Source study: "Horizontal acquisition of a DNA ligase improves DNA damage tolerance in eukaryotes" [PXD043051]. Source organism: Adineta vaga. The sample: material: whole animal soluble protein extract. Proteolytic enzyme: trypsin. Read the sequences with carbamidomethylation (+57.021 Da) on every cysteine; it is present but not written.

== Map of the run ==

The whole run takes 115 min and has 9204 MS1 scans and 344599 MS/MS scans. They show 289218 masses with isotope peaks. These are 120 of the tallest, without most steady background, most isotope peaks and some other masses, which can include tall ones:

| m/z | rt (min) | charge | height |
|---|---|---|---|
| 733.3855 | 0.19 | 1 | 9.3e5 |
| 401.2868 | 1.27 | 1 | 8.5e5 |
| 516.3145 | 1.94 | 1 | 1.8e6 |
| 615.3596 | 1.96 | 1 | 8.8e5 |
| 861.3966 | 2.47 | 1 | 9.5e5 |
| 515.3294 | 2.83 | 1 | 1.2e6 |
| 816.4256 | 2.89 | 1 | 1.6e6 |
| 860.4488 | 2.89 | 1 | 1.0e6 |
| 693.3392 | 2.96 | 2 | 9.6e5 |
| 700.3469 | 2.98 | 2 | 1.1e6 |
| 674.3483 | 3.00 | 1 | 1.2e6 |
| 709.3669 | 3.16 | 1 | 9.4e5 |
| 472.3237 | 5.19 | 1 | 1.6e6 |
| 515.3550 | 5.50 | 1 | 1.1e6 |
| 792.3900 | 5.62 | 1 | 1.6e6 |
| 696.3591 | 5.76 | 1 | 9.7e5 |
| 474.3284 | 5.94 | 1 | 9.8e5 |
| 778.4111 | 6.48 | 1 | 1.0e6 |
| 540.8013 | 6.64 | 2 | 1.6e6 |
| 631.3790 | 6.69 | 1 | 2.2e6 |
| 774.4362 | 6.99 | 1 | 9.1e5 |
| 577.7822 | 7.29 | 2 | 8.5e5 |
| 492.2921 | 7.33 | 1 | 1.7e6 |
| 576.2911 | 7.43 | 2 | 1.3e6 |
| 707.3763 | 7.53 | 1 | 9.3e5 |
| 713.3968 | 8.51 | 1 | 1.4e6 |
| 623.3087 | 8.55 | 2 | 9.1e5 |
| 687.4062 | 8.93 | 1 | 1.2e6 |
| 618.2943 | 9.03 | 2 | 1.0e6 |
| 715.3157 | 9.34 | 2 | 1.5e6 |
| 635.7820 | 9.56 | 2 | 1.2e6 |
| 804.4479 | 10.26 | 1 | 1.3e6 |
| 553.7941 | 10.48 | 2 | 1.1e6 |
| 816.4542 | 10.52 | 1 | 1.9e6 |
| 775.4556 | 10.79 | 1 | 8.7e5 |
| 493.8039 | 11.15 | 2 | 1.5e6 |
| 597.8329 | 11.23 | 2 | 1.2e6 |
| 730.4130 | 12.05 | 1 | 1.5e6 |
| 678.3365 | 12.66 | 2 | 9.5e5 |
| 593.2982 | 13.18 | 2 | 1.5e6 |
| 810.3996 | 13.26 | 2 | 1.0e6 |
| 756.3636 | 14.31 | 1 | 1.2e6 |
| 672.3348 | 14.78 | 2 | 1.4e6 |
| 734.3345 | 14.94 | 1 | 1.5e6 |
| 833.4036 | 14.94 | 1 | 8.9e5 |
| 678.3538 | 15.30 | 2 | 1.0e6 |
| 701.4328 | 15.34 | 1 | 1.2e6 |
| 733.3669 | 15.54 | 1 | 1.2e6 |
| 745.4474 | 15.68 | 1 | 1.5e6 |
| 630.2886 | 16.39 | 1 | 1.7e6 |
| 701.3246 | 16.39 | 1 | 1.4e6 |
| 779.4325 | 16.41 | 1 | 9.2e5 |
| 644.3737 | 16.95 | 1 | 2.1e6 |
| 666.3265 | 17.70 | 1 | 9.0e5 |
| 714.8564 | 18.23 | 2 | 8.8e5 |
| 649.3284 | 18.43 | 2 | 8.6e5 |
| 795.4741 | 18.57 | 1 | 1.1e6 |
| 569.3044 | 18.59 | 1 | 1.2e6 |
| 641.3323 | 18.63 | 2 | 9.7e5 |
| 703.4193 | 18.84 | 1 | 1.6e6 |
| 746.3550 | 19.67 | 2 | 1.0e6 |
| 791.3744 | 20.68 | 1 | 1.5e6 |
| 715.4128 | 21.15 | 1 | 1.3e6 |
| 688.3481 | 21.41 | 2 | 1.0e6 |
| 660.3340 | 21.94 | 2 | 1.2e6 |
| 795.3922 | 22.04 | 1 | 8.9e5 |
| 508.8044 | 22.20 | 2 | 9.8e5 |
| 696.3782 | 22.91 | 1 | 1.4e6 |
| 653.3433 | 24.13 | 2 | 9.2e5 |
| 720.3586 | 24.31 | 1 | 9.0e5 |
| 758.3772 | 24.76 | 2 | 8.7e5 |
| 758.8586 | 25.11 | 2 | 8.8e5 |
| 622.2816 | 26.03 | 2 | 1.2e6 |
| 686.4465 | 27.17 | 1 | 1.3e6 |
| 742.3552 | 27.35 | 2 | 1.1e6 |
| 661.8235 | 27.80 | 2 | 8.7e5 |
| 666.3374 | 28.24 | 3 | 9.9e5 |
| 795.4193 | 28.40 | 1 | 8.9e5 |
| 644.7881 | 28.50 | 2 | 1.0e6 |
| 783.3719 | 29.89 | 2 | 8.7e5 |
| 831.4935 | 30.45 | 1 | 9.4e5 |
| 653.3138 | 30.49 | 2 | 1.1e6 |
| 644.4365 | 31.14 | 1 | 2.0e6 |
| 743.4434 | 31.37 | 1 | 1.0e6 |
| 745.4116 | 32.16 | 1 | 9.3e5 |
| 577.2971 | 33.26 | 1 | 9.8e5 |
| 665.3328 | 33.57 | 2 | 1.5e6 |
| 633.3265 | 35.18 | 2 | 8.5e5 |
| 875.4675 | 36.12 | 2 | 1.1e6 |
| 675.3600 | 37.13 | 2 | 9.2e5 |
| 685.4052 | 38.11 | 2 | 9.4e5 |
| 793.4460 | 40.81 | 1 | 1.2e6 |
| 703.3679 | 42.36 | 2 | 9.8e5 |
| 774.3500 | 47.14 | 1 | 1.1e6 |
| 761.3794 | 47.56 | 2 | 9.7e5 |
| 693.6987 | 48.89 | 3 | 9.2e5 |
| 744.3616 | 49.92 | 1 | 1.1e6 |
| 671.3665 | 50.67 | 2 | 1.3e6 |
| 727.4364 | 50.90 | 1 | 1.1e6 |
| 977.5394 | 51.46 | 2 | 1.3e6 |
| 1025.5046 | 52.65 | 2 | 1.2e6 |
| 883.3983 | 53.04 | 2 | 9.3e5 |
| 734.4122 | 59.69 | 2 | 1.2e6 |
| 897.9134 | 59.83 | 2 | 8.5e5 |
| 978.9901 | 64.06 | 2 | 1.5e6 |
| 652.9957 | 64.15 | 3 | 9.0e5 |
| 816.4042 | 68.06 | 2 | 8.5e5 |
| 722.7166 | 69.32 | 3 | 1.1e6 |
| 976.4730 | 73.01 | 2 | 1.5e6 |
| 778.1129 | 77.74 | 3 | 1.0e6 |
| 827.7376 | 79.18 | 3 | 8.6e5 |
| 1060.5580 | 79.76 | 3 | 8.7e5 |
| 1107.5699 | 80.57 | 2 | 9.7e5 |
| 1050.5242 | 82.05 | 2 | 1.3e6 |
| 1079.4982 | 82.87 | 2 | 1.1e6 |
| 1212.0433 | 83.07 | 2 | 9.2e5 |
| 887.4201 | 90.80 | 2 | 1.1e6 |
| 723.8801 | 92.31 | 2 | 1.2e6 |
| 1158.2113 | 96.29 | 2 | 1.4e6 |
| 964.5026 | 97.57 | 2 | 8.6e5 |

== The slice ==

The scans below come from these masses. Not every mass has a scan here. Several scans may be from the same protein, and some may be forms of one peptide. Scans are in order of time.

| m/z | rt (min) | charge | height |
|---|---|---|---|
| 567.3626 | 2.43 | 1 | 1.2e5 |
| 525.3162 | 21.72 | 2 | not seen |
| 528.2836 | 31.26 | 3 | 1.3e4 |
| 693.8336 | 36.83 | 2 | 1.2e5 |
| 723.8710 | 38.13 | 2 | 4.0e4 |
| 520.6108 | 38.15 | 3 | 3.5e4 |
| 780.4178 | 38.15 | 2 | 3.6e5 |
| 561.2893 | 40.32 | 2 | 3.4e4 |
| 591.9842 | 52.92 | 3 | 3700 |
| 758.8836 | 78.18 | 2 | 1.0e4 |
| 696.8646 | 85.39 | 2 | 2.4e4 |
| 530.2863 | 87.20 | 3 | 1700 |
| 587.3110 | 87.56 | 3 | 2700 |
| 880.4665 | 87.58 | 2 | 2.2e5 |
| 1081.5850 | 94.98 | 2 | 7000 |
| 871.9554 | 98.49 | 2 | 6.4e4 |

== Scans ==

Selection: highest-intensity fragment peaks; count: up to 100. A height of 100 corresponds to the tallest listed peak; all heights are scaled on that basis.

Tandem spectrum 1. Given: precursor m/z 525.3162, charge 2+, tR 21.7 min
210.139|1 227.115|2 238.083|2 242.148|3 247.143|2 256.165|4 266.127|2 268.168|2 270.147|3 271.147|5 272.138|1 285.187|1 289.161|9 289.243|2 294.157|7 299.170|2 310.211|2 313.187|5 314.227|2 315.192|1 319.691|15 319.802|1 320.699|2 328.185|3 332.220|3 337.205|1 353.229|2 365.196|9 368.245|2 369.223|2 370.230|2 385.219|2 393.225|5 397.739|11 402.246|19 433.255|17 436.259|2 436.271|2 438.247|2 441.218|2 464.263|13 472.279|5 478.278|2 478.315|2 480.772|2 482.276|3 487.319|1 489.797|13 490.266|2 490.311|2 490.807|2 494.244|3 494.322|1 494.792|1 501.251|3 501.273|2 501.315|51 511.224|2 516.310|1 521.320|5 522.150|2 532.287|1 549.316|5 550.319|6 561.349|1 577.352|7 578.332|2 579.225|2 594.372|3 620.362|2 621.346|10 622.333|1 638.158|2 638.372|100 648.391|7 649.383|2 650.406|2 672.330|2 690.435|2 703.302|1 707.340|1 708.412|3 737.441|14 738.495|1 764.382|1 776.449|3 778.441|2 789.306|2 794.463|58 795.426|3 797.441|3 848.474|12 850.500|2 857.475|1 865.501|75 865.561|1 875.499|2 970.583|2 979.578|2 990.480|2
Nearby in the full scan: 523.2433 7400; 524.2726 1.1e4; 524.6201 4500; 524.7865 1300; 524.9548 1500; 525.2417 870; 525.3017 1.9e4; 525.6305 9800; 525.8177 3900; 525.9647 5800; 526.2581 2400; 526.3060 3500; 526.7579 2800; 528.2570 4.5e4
Fragment ions: int(LAG) (242.148) | b3 (256.165) | y2-17 (272.138) | y2 (289.161) | int(GVH) (294.157) | b4 (313.187) | y5^2 (319.691) | int(AGVH) (365.196) | y6^2 (369.223) | y3-17 (385.219) | int(GVHV) (393.225) | y7^2 (397.739) | y3 (402.246) | y8^2 (433.255) | int(HVIN) (464.263) | y9^2 (489.797) | y4 (501.315) | precursor-18^2 (516.310) | a6 (521.320) | b6 (549.316) | y5-17 (621.346) | y5 (638.372) | b7 (648.391) | y6 (737.441) | y7 (794.463) | y8-17 (848.474) | y8 (865.501) | b9 (875.499)
Assignment: ALAGVHVINR
Estimated confidence: high, 99%
Source protein: ADP-ribosyl cyclase/cyclic ADP-ribose hydrolase (XAT740_LOCUS8925, A0A814AXV4, Adineta ricciae)

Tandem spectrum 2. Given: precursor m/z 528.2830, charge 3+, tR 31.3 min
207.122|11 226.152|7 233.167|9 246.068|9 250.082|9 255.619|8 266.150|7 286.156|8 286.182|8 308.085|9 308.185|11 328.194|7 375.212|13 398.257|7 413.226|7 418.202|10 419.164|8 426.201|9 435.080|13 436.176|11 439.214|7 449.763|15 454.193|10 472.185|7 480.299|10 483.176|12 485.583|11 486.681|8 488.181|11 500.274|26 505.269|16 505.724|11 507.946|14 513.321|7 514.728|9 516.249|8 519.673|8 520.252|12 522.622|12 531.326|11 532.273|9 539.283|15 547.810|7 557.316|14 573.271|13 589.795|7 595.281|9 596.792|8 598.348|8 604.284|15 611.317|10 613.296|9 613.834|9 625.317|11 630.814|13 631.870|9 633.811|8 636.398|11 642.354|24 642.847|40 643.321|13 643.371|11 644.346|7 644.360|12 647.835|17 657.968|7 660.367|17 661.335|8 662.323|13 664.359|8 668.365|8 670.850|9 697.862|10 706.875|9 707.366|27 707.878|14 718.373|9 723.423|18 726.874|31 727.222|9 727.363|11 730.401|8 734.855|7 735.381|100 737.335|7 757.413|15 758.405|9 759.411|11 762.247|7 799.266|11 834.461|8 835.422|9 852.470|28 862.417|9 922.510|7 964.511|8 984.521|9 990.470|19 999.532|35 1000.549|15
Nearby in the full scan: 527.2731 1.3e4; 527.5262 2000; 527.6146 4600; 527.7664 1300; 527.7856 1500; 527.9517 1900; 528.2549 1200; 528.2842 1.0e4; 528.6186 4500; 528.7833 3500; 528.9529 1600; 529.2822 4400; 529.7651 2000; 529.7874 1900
Fragment ions: b5-17 (454.193) | y4 (480.299) | y8^2 (500.274) | int(FESR) (520.252) | y9-18^2 (547.810) | y10^2 (613.834) | y5 (636.398) | y11^2 (642.354) | y12-18^2 (697.862) | y12^2 (706.875) | y6 (723.423) | y13-17^2 (726.874) | y13^2 (735.381) | y7-18 (834.461) | y7 (852.470) | y8 (999.532)
Assignment: LGEGNLFESRPHVK
Estimated confidence: high, 99%
Source protein: a variant or close relative of glutathione transferase (EDS130_LOCUS2769, A0A813Q2E9, Adineta ricciae)

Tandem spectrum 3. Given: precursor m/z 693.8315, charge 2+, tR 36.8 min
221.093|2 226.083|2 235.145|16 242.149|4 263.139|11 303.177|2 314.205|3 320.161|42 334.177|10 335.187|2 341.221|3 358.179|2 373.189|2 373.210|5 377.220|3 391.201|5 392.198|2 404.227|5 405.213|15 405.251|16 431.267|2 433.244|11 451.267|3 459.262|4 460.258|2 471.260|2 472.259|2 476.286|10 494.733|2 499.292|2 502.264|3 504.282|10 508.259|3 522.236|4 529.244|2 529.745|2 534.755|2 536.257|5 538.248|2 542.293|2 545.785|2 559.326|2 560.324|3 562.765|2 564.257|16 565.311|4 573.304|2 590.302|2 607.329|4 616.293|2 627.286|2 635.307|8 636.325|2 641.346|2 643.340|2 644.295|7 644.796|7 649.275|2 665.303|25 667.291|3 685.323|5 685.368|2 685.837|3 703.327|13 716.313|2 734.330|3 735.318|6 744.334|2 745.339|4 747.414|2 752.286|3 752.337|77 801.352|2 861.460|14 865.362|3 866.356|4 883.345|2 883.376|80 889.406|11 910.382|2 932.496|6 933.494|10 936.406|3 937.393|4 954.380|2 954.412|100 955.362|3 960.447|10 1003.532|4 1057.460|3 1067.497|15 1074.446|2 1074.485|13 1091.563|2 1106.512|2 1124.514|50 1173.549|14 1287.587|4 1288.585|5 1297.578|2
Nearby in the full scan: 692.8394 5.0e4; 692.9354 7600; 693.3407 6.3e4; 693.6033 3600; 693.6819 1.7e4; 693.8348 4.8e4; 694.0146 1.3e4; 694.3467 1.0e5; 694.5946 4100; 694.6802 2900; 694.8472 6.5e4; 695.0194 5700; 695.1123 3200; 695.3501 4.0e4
Fragment ions: int(YG) (221.093) | a2 (235.145) | int(GLA) (242.149) | b2 (263.139) | y2 (303.177) | b3 (320.161) | int(YGL) (334.177) | int(GLAM) (373.189) | y3 (404.227) | int(YGLA) (405.213) | a4 (405.251) | b4 (433.244) | a5 (476.286) | b5 (504.282) | y10^2 (562.765) | y4 (564.257) | y11^2 (644.295) | y11^2 isotope (644.796) | y5 (665.303) | y6-18 (734.330) | y6 (752.337) | y7-18 (865.362) | y7-17 (866.356) | y7 (883.376) | y8-18 (936.406) | y8-17 (937.393) | y8 (954.412) | y9 (1067.497) | y10-18 (1106.512) | y10 (1124.514) | y11 (1287.587) | y11 isotope (1288.585)
Assignment: VYGLAMSTCTQR
Estimated confidence: high, 99%
Source protein: glutathione transferase (EDS130_LOCUS2769, A0A813Q2E9, Adineta ricciae)
Probably co-isolated: TIVNAWSNEPEK, 2+, precursor 694.35. Ions: b3 (314.205) | y3 (373.210) | b5 (499.292) | y5 (616.293) | b6 (685.368) | y6 (703.327) | y7 (889.406) | y8 (960.447) | y9 (1074.485) | y10 (1173.549)

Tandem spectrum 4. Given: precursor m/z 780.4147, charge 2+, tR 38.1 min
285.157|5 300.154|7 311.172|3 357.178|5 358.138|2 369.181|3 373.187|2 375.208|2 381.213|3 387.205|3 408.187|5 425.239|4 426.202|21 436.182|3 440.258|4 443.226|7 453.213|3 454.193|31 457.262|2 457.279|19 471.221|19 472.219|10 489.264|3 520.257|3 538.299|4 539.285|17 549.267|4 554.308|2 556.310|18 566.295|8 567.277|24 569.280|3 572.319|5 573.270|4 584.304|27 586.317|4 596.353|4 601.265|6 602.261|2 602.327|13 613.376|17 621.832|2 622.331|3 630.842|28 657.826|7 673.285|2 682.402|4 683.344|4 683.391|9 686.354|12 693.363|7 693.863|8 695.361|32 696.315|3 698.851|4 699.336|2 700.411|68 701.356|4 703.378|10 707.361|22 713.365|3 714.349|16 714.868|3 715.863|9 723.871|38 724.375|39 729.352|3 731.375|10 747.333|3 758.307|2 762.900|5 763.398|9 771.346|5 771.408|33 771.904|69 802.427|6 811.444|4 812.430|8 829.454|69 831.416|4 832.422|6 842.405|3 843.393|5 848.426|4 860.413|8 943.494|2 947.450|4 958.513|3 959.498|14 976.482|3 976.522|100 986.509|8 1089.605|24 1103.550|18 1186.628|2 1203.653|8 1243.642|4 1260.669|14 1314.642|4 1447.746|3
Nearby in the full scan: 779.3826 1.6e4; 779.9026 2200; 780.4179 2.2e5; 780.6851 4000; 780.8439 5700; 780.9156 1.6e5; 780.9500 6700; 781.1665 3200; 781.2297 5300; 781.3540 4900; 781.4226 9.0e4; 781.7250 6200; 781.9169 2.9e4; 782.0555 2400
Fragment ions: int(GNL) (285.157) | b3 (300.154) | int(PNV) (311.172) | b4 (357.178) | int(GEGN) (358.138) | int(ESR) (373.187) | a5 (443.226) | b5-18 (453.213) | b5-17 (454.193) | y4 (457.279) | b5 (471.221) | a6 (556.310) | b6-18 (566.295) | b6-17 (567.277) | b6 (584.304) | y5-17 (596.353) | y10^2 (602.327) | y5 (613.376) | y11-18^2 (621.832) | y11-17^2 (622.331) | y11^2 (630.842) | b12^2 (657.826) | y6-18 (682.402) | y6-17 (683.391) | y12-18^2 (686.354) | y12^2 (695.361) | b13-17^2 (698.851) | y6 (700.411) | a7 (703.378) | b13^2 (707.361) | b7-18 (713.365) | b7-17 (714.349) | y13-18^2 (714.868) | y13^2 (723.871) | y13^2 isotope (724.375) | b7 (731.375) | precursor-18^2 (771.408) | precursor-17^2 (771.904) | y7-18 (811.444) | y7-17 (812.430) | y7 (829.454) | a8 (832.422) | b8-18 (842.405) | b8-17 (843.393) | b8 (860.413) | b9 (947.450) | y8-18 (958.513) | y8-17 (959.498) | y8 (976.522) | y9 (1089.605) | b10 (1103.550) | y10-17 (1186.628) | y10 (1203.653) | y11-17 (1243.642) | y11 (1260.669) | b12 (1314.642)
Assignment: LGEGNLFESRPNVK
Estimated confidence: high, 99%
Source protein: glutathione transferase (EDS130_LOCUS2769, A0A813Q2E9, Adineta ricciae)

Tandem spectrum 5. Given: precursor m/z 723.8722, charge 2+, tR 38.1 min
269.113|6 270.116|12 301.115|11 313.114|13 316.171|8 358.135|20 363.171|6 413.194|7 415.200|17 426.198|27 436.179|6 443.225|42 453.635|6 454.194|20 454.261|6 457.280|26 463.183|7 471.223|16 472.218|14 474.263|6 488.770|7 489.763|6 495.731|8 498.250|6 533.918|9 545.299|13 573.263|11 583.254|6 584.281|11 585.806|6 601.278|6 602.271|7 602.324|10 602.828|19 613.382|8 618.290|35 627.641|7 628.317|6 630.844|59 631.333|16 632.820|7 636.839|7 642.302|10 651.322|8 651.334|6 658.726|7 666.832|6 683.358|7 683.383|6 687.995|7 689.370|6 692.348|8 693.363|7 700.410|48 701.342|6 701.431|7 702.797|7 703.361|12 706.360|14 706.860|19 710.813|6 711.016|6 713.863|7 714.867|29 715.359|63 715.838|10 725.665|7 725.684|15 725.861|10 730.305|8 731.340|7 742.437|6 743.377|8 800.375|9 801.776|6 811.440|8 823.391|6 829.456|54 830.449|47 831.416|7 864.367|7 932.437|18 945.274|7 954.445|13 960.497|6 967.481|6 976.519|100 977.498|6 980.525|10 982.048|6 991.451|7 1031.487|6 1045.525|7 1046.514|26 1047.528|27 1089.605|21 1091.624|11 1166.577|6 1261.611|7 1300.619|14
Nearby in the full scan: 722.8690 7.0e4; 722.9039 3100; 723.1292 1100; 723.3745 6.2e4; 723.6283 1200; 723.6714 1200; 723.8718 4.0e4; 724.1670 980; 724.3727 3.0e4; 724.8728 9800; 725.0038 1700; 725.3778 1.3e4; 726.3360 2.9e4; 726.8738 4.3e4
Against scan 4, the neutral mass is about 113.09 Da lighter. Shared peaks include that scan's y4, y5, y6, y7, y8, y9, y10^2 and y11^2. Moved by the same mass, divided by the ion's charge: scan 4's b5 to 358.135 (b4 here), b6 to 471.223 (b5 here), b7 to 618.290 (b6 here), b12^2 to 601.278 (b11^2 here).
Fragment ions: int(EGN) (301.115) | b4 (358.135) | a5 (443.225) | b5-17 (454.194) | y4 (457.280) | b5 (471.223) | y8^2 (488.770) | b9^2 (495.731) | y9^2 (545.299) | b11^2 (601.278) | y10^2 (602.324) | y5 (613.382) | b6 (618.290) | y11^2 (630.844) | b12-17^2 (642.302) | y6-17 (683.383) | y6 (700.410) | precursor-18^2 (714.867) | precursor-17^2 (715.359) | b7-17 (730.305) | y7-18 (811.440) | y7 (829.456) | y8 (976.519) | y9 (1089.605) | b12 (1300.619)
Assignment: GEGNLFESRPNVK
Estimated confidence: high, 99%
Source protein: glutathione transferase (EDS130_LOCUS2769, A0A813Q2E9, Adineta ricciae)

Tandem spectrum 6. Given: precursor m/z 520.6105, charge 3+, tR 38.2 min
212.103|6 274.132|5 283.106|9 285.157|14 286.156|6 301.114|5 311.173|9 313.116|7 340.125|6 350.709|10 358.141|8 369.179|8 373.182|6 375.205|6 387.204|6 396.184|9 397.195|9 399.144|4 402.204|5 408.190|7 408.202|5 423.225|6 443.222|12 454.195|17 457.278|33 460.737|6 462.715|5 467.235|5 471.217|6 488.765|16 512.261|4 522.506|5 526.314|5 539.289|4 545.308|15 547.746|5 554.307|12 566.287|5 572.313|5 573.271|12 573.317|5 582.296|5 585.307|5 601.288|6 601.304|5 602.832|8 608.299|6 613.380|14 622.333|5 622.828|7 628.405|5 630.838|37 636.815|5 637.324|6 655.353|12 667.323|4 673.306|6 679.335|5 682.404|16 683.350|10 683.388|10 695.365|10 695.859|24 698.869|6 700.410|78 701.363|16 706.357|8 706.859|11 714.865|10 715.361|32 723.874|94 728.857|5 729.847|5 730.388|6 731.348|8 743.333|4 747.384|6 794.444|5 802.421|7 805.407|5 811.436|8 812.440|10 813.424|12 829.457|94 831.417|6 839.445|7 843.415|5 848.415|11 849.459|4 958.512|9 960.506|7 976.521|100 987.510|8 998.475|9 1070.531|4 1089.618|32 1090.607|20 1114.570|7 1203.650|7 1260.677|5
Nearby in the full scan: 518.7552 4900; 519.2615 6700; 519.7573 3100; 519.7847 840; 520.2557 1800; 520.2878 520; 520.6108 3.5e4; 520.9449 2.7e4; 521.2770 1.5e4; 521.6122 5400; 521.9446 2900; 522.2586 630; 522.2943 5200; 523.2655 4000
The same neutral mass as scan 4, in a different charge state and at about the same time. Shared peaks include that scan's y7, y8, y9, y10, y11, y11^2, y12^2 and y13^2.
Fragment ions: int(PN) (212.103) | int(EGN-18) (283.106) | int(GNL) (285.157) | int(EGN) (301.114) | int(PNV) (311.173) | y6^2 (350.709) | int(ESR) (373.182) | int(NLF) (375.205) | b5-17 (454.195) | y4 (457.278) | b5 (471.217) | y8^2 (488.765) | y9^2 (545.308) | b6-18 (566.287) | y5 (613.380) | y11-17^2 (622.333) | y11^2 (630.838) | y6-18 (682.404) | y6-17 (683.388) | y12^2 (695.365) | y6 (700.410) | y13-18^2 (714.865) | y13-17^2 (715.361) | y13^2 (723.874) | y7-18 (811.436) | y7-17 (812.440) | y7 (829.457) | y8-18 (958.512) | y8 (976.521) | y9 (1089.618) | y10 (1203.650) | y11 (1260.677)
Assignment: LGEGNLFESRPNVK
Estimated confidence: high, 99%
Source protein: glutathione transferase (EDS130_LOCUS2769, A0A813Q2E9, Adineta ricciae)

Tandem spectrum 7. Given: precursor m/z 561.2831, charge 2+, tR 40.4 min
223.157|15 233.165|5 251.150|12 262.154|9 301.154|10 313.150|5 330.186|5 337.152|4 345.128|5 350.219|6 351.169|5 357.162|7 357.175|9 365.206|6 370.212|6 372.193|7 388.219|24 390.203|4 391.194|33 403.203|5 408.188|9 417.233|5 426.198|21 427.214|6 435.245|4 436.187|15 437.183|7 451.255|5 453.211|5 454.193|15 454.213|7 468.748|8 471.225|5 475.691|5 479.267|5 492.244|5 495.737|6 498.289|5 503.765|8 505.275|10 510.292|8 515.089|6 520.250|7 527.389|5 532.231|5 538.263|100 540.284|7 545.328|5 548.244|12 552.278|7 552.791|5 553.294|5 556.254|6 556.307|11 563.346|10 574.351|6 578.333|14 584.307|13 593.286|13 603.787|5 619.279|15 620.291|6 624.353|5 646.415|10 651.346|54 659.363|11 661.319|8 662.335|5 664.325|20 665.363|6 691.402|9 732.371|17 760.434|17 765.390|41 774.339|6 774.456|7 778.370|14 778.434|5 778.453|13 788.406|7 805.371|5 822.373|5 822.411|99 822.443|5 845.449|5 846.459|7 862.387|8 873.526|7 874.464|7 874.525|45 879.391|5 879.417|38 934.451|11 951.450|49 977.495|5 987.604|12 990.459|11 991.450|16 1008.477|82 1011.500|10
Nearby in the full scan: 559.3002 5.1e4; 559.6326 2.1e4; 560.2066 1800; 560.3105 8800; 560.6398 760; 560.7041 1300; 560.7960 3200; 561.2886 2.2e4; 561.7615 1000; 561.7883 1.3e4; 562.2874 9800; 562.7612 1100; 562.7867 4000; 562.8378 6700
Compared with scan 6, the neutral mass is about 438.26 Da lighter. The peaks in common include scan 6's b5. Shifted by that mass: that scan's y6 to 262.154 (y2 here), y7 to 391.194 (y3 here), y8 to 538.263 (y4 here), y9 to 651.346 (y5 here), y10 to 765.390 (y6 here).
Fragment ions: y2 (262.154) | b4 (357.175) | int(LFE-18) (372.193) | int(LFE) (390.203) | y3 (391.194) | b5-18 (453.211) | b5-17 (454.193) | b5 (471.225) | y9-18^2 (495.737) | y4-18 (520.250) | y4 (538.263) | precursor-18^2 (552.278) | a6 (556.307) | b6 (584.307) | y5 (651.346) | y6 (765.390) | y7 (822.411) | y8 (951.450) | y9-18 (990.459) | y9-17 (991.450) | y9 (1008.477)
Assignment: LGEGNLFESR
Estimated confidence: high, 99%
Source protein: glutathione transferase (EDS130_LOCUS2769, A0A813Q2E9, Adineta ricciae)

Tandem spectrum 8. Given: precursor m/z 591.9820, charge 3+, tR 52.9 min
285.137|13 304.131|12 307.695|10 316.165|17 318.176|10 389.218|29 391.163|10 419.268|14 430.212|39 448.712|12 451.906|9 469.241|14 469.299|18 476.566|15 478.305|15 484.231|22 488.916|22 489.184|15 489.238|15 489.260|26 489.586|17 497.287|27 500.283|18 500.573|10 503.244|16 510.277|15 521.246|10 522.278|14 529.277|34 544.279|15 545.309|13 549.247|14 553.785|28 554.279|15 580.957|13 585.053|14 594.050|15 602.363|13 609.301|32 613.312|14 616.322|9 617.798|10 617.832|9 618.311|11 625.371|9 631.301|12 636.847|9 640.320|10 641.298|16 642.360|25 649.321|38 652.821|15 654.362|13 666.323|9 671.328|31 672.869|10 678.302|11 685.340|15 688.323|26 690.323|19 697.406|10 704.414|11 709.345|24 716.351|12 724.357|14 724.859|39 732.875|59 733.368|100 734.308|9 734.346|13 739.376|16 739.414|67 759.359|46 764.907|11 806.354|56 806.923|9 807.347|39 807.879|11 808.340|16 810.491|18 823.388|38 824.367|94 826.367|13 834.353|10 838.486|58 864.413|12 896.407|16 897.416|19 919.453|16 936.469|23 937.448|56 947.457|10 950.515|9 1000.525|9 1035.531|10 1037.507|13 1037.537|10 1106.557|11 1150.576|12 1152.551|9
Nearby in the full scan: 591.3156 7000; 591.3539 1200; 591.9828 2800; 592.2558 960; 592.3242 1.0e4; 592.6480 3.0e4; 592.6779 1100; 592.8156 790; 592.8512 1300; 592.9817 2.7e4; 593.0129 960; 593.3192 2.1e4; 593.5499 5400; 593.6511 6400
Fragment ions: -
Assignment: unassigned

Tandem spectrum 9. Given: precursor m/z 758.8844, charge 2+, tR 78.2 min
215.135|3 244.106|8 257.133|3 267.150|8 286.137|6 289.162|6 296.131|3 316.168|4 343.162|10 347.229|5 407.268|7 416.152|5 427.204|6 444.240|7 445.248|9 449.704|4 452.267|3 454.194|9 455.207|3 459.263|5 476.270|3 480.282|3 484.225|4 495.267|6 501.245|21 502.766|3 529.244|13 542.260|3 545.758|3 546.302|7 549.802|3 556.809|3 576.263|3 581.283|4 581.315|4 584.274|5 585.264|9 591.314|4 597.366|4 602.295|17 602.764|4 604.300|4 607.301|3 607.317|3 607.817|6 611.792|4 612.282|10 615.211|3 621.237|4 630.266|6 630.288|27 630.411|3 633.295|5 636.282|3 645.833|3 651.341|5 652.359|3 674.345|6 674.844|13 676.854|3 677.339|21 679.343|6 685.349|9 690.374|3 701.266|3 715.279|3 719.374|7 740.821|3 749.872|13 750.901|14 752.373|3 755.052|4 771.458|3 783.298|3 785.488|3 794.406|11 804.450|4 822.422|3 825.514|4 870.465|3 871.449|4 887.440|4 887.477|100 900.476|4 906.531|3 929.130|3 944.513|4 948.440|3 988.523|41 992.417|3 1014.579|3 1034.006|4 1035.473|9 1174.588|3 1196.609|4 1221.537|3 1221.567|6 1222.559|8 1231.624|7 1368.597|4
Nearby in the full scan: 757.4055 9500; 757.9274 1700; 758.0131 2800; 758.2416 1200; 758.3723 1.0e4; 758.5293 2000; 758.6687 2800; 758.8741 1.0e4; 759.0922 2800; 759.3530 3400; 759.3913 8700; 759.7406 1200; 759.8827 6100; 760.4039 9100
Fragment ions: int(GW) (244.106) | b3 (286.137) | y2 (289.162) | b4 (343.162) | y8^2 (444.240) | y4 (459.263) | a5 (501.245) | b5 (529.244) | y5 (546.302) | a6 (602.295) | y11-18^2 (607.317) | b6-18 (612.282) | b6 (630.288) | y6 (677.339) | precursor-18^2 (749.872) | b8-18 (822.422) | y8-17 (870.465) | y8 (887.477) | y9 (988.523) | y10 (1174.588) | y11 (1231.624)
Assignment: DGLGWTPLMSAVNR
Estimated confidence: high, 99%
Source protein: Uncharacterized protein (OKA104_LOCUS3500, A0A814BY57, Adineta steineri)

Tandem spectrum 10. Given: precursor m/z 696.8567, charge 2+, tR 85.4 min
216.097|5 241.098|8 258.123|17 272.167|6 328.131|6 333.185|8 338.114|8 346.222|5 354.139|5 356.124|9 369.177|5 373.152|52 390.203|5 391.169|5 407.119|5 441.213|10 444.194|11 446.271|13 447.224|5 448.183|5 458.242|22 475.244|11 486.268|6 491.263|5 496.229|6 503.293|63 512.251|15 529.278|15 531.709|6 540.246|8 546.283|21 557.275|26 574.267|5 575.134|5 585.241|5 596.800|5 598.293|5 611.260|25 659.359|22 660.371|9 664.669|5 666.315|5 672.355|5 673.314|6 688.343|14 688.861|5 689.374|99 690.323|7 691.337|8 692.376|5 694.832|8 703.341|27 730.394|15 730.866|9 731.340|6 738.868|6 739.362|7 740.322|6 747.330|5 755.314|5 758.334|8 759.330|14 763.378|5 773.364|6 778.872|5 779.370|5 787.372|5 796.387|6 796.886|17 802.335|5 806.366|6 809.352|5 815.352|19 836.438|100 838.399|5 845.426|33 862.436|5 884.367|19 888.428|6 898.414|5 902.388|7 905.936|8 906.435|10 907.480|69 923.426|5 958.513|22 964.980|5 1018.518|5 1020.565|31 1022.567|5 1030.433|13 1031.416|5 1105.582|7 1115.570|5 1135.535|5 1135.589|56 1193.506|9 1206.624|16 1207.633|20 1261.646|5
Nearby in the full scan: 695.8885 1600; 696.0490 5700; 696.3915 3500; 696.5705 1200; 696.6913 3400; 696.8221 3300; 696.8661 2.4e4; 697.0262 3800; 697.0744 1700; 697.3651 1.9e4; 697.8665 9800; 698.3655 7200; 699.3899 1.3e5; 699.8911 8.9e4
Fragment ions: b2 (258.123) | y3 (333.185) | b3 (373.152) | y4 (446.271) | int(DLAF) (447.224) | y5-17 (486.268) | y5 (503.293) | a5 (529.278) | b5 (557.275) | y6-17 (672.355) | precursor-17^2 (688.343) | y6 (689.374) | y7 (836.438) | y8 (907.480) | y9 (1020.565) | y10 (1135.589) | y11 (1206.624) | y11 isotope (1207.633)
Assignment: WADLAFWGLASR
Estimated confidence: high, 99%
Source protein: ADP-ribosyl cyclase/cyclic ADP-ribose hydrolase (XAT740_LOCUS8925, A0A814AXV4, Adineta ricciae)
Probably co-isolated: TNKFELEKEFDSFGPLVDCWVAR, 4+, precursor 697.59. Ions: b2 (216.097) | b4 (491.263) | y5 (691.337) | y6 (806.366) | b7 (862.436) | y8 (1018.518) | y9 (1115.570)

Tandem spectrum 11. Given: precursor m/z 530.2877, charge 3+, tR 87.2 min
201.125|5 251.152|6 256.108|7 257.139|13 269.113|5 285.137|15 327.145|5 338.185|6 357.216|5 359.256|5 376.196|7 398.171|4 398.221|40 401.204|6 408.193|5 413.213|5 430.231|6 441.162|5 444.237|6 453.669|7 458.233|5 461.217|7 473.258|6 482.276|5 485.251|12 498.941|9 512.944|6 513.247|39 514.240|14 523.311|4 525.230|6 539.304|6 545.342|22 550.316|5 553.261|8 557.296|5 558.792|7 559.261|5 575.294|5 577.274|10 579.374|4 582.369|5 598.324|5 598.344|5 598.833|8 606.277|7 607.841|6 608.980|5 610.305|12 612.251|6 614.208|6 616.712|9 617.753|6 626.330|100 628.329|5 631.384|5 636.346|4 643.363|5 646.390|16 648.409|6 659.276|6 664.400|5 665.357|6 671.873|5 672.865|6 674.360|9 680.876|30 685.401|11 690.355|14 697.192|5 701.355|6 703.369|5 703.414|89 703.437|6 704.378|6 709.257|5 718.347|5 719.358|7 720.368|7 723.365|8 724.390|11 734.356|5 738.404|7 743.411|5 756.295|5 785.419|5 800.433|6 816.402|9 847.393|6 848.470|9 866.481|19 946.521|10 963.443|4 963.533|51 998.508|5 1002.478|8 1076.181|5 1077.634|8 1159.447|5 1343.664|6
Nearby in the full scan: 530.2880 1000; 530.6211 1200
Fragment ions: a2 (201.125) | int(HL) (251.152) | int(FH-28) (257.139) | int(FH) (285.137) | int(LFH) (398.221) | y8-18^2 (473.258) | y8^2 (482.276) | a4 (485.251) | b4 (513.247) | y4 (545.342) | y10-18^2 (598.344) | y10-17^2 (598.833) | b5 (626.330) | y5 (646.390) | y11-18^2 (671.873) | y11^2 (680.876) | y6-18 (685.401) | y6 (703.414) | y7-18 (848.470) | y7 (866.481) | y8-17 (946.521) | y8 (963.533) | b11 (1343.664)
Assignment: DLFHLPYGTWLVK
Estimated confidence: high, 99%
Source protein: a variant or close relative of glutathione transferase (EDS130_LOCUS2769, A0A813Q2E9, Adineta ricciae)

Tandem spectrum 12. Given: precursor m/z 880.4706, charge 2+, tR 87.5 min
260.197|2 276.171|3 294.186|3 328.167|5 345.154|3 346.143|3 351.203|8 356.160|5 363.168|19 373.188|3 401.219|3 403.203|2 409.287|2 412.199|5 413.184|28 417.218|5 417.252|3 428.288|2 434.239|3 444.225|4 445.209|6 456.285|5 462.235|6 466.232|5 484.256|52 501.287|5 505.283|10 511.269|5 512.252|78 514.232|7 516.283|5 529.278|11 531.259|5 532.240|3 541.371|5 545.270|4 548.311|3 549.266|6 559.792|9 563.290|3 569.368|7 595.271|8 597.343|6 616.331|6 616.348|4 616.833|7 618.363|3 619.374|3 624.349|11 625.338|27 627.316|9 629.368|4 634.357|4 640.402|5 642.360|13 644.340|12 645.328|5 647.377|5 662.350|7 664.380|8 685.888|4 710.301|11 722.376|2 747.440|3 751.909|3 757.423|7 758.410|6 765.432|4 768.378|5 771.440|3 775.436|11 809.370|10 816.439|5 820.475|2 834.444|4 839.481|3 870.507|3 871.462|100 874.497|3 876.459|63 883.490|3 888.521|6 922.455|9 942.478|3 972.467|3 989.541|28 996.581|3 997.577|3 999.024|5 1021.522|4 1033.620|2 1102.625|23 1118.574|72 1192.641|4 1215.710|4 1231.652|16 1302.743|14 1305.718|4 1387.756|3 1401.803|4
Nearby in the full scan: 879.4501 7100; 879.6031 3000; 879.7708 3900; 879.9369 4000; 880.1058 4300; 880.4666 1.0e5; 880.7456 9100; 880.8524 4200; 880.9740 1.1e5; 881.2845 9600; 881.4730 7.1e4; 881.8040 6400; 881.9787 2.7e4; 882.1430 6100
Fragment ions: y2-18 (276.171) | y2 (294.186) | y3 (351.203) | b3-17 (356.160) | b3 (373.188) | int(PFGV) (401.219) | b4-18 (412.199) | b4-17 (413.184) | int(FGVI) (417.252) | y4 (466.232) | a5 (501.287) | y9^2 (511.269) | b5-17 (512.252) | b5 (529.278) | y10^2 (559.792) | y5 (595.271) | y11^2 (616.331) | y11^2 isotope (616.833) | b6-18 (624.349) | b6-17 (625.338) | b6 (642.360) | y6 (710.301) | y7 (809.370) | y15^2 (816.439) | b8-18 (820.475) | precursor-18^2 (871.462) | y8 (922.455) | y9 (1021.522) | b10-17 (1033.620) | y10 (1118.574) | y11 (1231.652) | y13 (1387.756)
Assignment: QPFGVIPVLVDEDGFK
Estimated confidence: high, 99%
Source protein: a variant or close relative of glutathione transferase (EDS130_LOCUS2769, A0A813Q2E9, Adineta ricciae)
Probably co-isolated: KLDVLANELFINMLK, 2+, precursor 881.00. Ions: y2 (260.197) | b4 (456.285) | y4 (505.283) | b5 (569.368) | y5 (618.363) | b6 (640.402) | y6 (765.432) | b8 (883.490) | b9 (996.581) | y10 (1192.641) | y11 (1305.718)

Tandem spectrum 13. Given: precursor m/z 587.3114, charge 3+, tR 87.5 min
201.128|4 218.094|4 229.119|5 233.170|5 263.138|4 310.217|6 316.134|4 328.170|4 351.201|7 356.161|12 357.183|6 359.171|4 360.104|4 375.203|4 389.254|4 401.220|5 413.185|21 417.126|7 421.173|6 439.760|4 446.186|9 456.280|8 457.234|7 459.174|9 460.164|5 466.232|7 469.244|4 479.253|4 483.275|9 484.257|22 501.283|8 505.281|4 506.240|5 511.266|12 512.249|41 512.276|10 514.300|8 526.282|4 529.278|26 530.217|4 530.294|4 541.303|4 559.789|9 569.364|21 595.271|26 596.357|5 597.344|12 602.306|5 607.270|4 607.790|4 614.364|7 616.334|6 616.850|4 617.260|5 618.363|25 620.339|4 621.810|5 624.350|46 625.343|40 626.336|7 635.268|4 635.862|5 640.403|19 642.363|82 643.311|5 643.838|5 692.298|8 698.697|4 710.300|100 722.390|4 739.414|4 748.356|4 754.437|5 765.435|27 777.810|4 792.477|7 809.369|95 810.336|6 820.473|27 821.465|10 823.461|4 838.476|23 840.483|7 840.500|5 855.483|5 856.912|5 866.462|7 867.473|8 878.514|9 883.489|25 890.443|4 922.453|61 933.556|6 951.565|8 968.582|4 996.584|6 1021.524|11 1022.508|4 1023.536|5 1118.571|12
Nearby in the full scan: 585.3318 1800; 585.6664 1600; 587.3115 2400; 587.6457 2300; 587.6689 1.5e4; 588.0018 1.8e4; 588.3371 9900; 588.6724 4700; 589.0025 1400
Same neutral mass as scan 12, at another charge and at about the same time. The peaks in common include scan 12's y6, y7, y8, y9, y9^2, y10, y10^2 and y11^2.
Fragment ions: y3 (351.201) | b3-17 (356.161) | int(DED) (360.104) | int(PFGV) (401.220) | b4-17 (413.185) | int(DEDG) (417.126) | int(VDED) (459.174) | y4 (466.232) | a5 (501.283) | y9^2 (511.266) | b5-17 (512.249) | y14^3 (512.276) | int(PFGVI) (514.300) | b5 (529.278) | y10^2 (559.789) | y5 (595.271) | a6 (614.364) | y11^2 (616.334) | b6-18 (624.350) | b6-17 (625.343) | b6 (642.363) | y6-18 (692.298) | y6 (710.300) | b7-17 (722.390) | b7 (739.414) | y7 (809.369) | b8-18 (820.473) | b8-17 (821.465) | b8 (838.476) | y8 (922.453) | b9-18 (933.556) | b9 (951.565) | y9 (1021.524) | y10 (1118.571)
Assignment: QPFGVIPVLVDEDGFK
Estimated confidence: high, 99%
Source protein: a variant or close relative of glutathione transferase (EDS130_LOCUS2769, A0A813Q2E9, Adineta ricciae)
Probably co-isolated: KLDVLANELFINMLK, 3+, precursor 587.67. Ions: b4 (456.280) | y4 (505.281) | b5 (569.364) | y5 (618.363) | b6 (640.403) | y6 (765.435) | y7 (878.514) | b8 (883.489)

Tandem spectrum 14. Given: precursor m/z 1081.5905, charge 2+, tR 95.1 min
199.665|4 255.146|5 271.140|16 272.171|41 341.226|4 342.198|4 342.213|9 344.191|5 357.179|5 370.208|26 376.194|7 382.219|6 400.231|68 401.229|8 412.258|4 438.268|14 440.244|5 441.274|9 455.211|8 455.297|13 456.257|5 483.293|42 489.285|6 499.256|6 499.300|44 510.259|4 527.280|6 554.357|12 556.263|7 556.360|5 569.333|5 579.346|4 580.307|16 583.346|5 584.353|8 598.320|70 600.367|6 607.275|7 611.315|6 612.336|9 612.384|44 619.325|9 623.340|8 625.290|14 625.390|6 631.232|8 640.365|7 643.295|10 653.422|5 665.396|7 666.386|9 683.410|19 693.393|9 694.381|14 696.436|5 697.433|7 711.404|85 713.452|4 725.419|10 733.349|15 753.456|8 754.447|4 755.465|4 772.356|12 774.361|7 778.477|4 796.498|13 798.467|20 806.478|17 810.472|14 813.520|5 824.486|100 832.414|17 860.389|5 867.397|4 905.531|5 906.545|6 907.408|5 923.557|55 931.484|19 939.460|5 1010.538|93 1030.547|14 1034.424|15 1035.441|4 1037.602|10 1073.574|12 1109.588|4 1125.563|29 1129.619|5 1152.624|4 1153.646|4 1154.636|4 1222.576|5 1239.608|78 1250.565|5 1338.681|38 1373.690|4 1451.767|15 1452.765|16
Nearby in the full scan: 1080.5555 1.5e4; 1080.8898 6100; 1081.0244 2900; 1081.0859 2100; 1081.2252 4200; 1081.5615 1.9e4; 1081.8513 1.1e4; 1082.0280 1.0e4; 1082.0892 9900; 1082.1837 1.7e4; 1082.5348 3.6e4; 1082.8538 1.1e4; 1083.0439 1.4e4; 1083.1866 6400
Fragment ions: -
Assignment: unidentified

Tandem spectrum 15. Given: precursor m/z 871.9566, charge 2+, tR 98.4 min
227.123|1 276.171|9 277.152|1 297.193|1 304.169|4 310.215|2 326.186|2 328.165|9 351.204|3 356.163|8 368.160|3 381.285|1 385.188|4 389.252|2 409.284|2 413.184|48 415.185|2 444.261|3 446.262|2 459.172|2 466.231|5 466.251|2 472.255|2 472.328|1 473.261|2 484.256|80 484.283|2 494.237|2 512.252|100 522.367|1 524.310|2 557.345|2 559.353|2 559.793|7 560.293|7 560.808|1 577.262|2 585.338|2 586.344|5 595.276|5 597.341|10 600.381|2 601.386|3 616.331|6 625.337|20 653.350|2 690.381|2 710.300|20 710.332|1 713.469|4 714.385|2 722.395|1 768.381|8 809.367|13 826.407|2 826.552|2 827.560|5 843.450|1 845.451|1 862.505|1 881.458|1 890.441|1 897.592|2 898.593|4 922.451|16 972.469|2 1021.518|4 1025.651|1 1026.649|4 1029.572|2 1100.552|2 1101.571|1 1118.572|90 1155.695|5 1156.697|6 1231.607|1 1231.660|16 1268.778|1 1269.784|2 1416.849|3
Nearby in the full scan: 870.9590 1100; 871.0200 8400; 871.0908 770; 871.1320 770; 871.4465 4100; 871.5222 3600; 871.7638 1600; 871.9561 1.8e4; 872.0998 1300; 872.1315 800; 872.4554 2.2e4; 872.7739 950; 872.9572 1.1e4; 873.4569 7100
Relative to scan 13, this peptide measures about 17.01 Da lighter. The peaks in common include scan 13's y5, y6, y7, y8, y9, y10, y10^2 and y11^2. Shifted by that mass: that scan's b5 to 512.252, b6 to 625.337, b7 to 722.395.
Fragment ions: y2-18 (276.171) | y2-17 (277.152) | int(FGV) (304.169) | int(VIP) (310.215) | a3 (328.165) | y3 (351.204) | b3 (356.163) | a4 (385.188) | int(VIPV) (409.284) | b4 (413.184) | int(VDED) (459.172) | y4 (466.231) | a5 (484.256) | b5-18 (494.237) | b5 (512.252) | int(PVLVD) (524.310) | y10^2 (559.793) | y10^2 isotope (560.293) | y5-18 (577.262) | y5 (595.276) | a6 (597.341) | y11^2 (616.331) | b6 (625.337) | int(PVLVDE) (653.350) | y6 (710.300) | b7 (722.395) | y7 (809.367) | y8 (922.451) | y9 (1021.518) | y10-18 (1100.552) | y10 (1118.572) | y11 (1231.660)
Assignment: (-17.03)-QPFGVIPVLVDEDGFK
Estimated confidence: high, 99%
Source protein: a variant or close relative of glutathione transferase (EDS130_LOCUS2769, A0A813Q2E9, Adineta ricciae)

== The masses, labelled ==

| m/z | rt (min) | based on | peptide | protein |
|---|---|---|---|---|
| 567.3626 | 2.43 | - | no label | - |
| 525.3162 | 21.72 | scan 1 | ALAGVHVINR | ADP-ribosyl cyclase/cyclic ADP-ribose hydrolase (A0A814AXV4) |
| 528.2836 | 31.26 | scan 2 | LGEGNLFESRPHVK | a variant or close relative of glutathione transferase (A0A813Q2E9) |
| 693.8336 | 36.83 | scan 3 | VYGLAMSTCTQR | glutathione transferase (A0A813Q2E9) |
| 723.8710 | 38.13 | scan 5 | GEGNLFESRPNVK | glutathione transferase (A0A813Q2E9) |
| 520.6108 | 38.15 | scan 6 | LGEGNLFESRPNVK | glutathione transferase (A0A813Q2E9) |
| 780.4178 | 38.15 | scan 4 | LGEGNLFESRPNVK | glutathione transferase (A0A813Q2E9) |
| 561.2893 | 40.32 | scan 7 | LGEGNLFESR | glutathione transferase (A0A813Q2E9) |
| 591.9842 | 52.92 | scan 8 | no label | - |
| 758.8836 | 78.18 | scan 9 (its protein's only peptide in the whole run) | DGLGWTPLMSAVNR | Uncharacterized protein (A0A814BY57) (rests on one peptide) |
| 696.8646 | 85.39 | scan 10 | WADLAFWGLASR | ADP-ribosyl cyclase/cyclic ADP-ribose hydrolase (A0A814AXV4) |
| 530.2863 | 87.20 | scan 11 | DLFHLPYGTWLVK | a variant or close relative of glutathione transferase (A0A813Q2E9) |
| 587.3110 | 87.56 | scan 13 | QPFGVIPVLVDEDGFK | a variant or close relative of glutathione transferase (A0A813Q2E9) |
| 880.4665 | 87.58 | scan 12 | QPFGVIPVLVDEDGFK | a variant or close relative of glutathione transferase (A0A813Q2E9) |
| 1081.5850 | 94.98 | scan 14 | no label | - |
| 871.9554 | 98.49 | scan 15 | (-17.03)-QPFGVIPVLVDEDGFK | a variant or close relative of glutathione transferase (A0A813Q2E9) |

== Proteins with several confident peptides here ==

- Scans 1 and 10: 2 peptides of ADP-ribosyl cyclase/cyclic ADP-ribose hydrolase (XAT740_LOCUS8925, A0A814AXV4, Adineta ricciae). These scans cover residues 137-146 and 208-219 of its 369 residues.
- Scans 2, 3, 4, 5, 6, 7, 11, 12, 13 and 15: 7 peptides of glutathione transferase (EDS130_LOCUS2769, A0A813Q2E9, Adineta ricciae) or of its close relatives.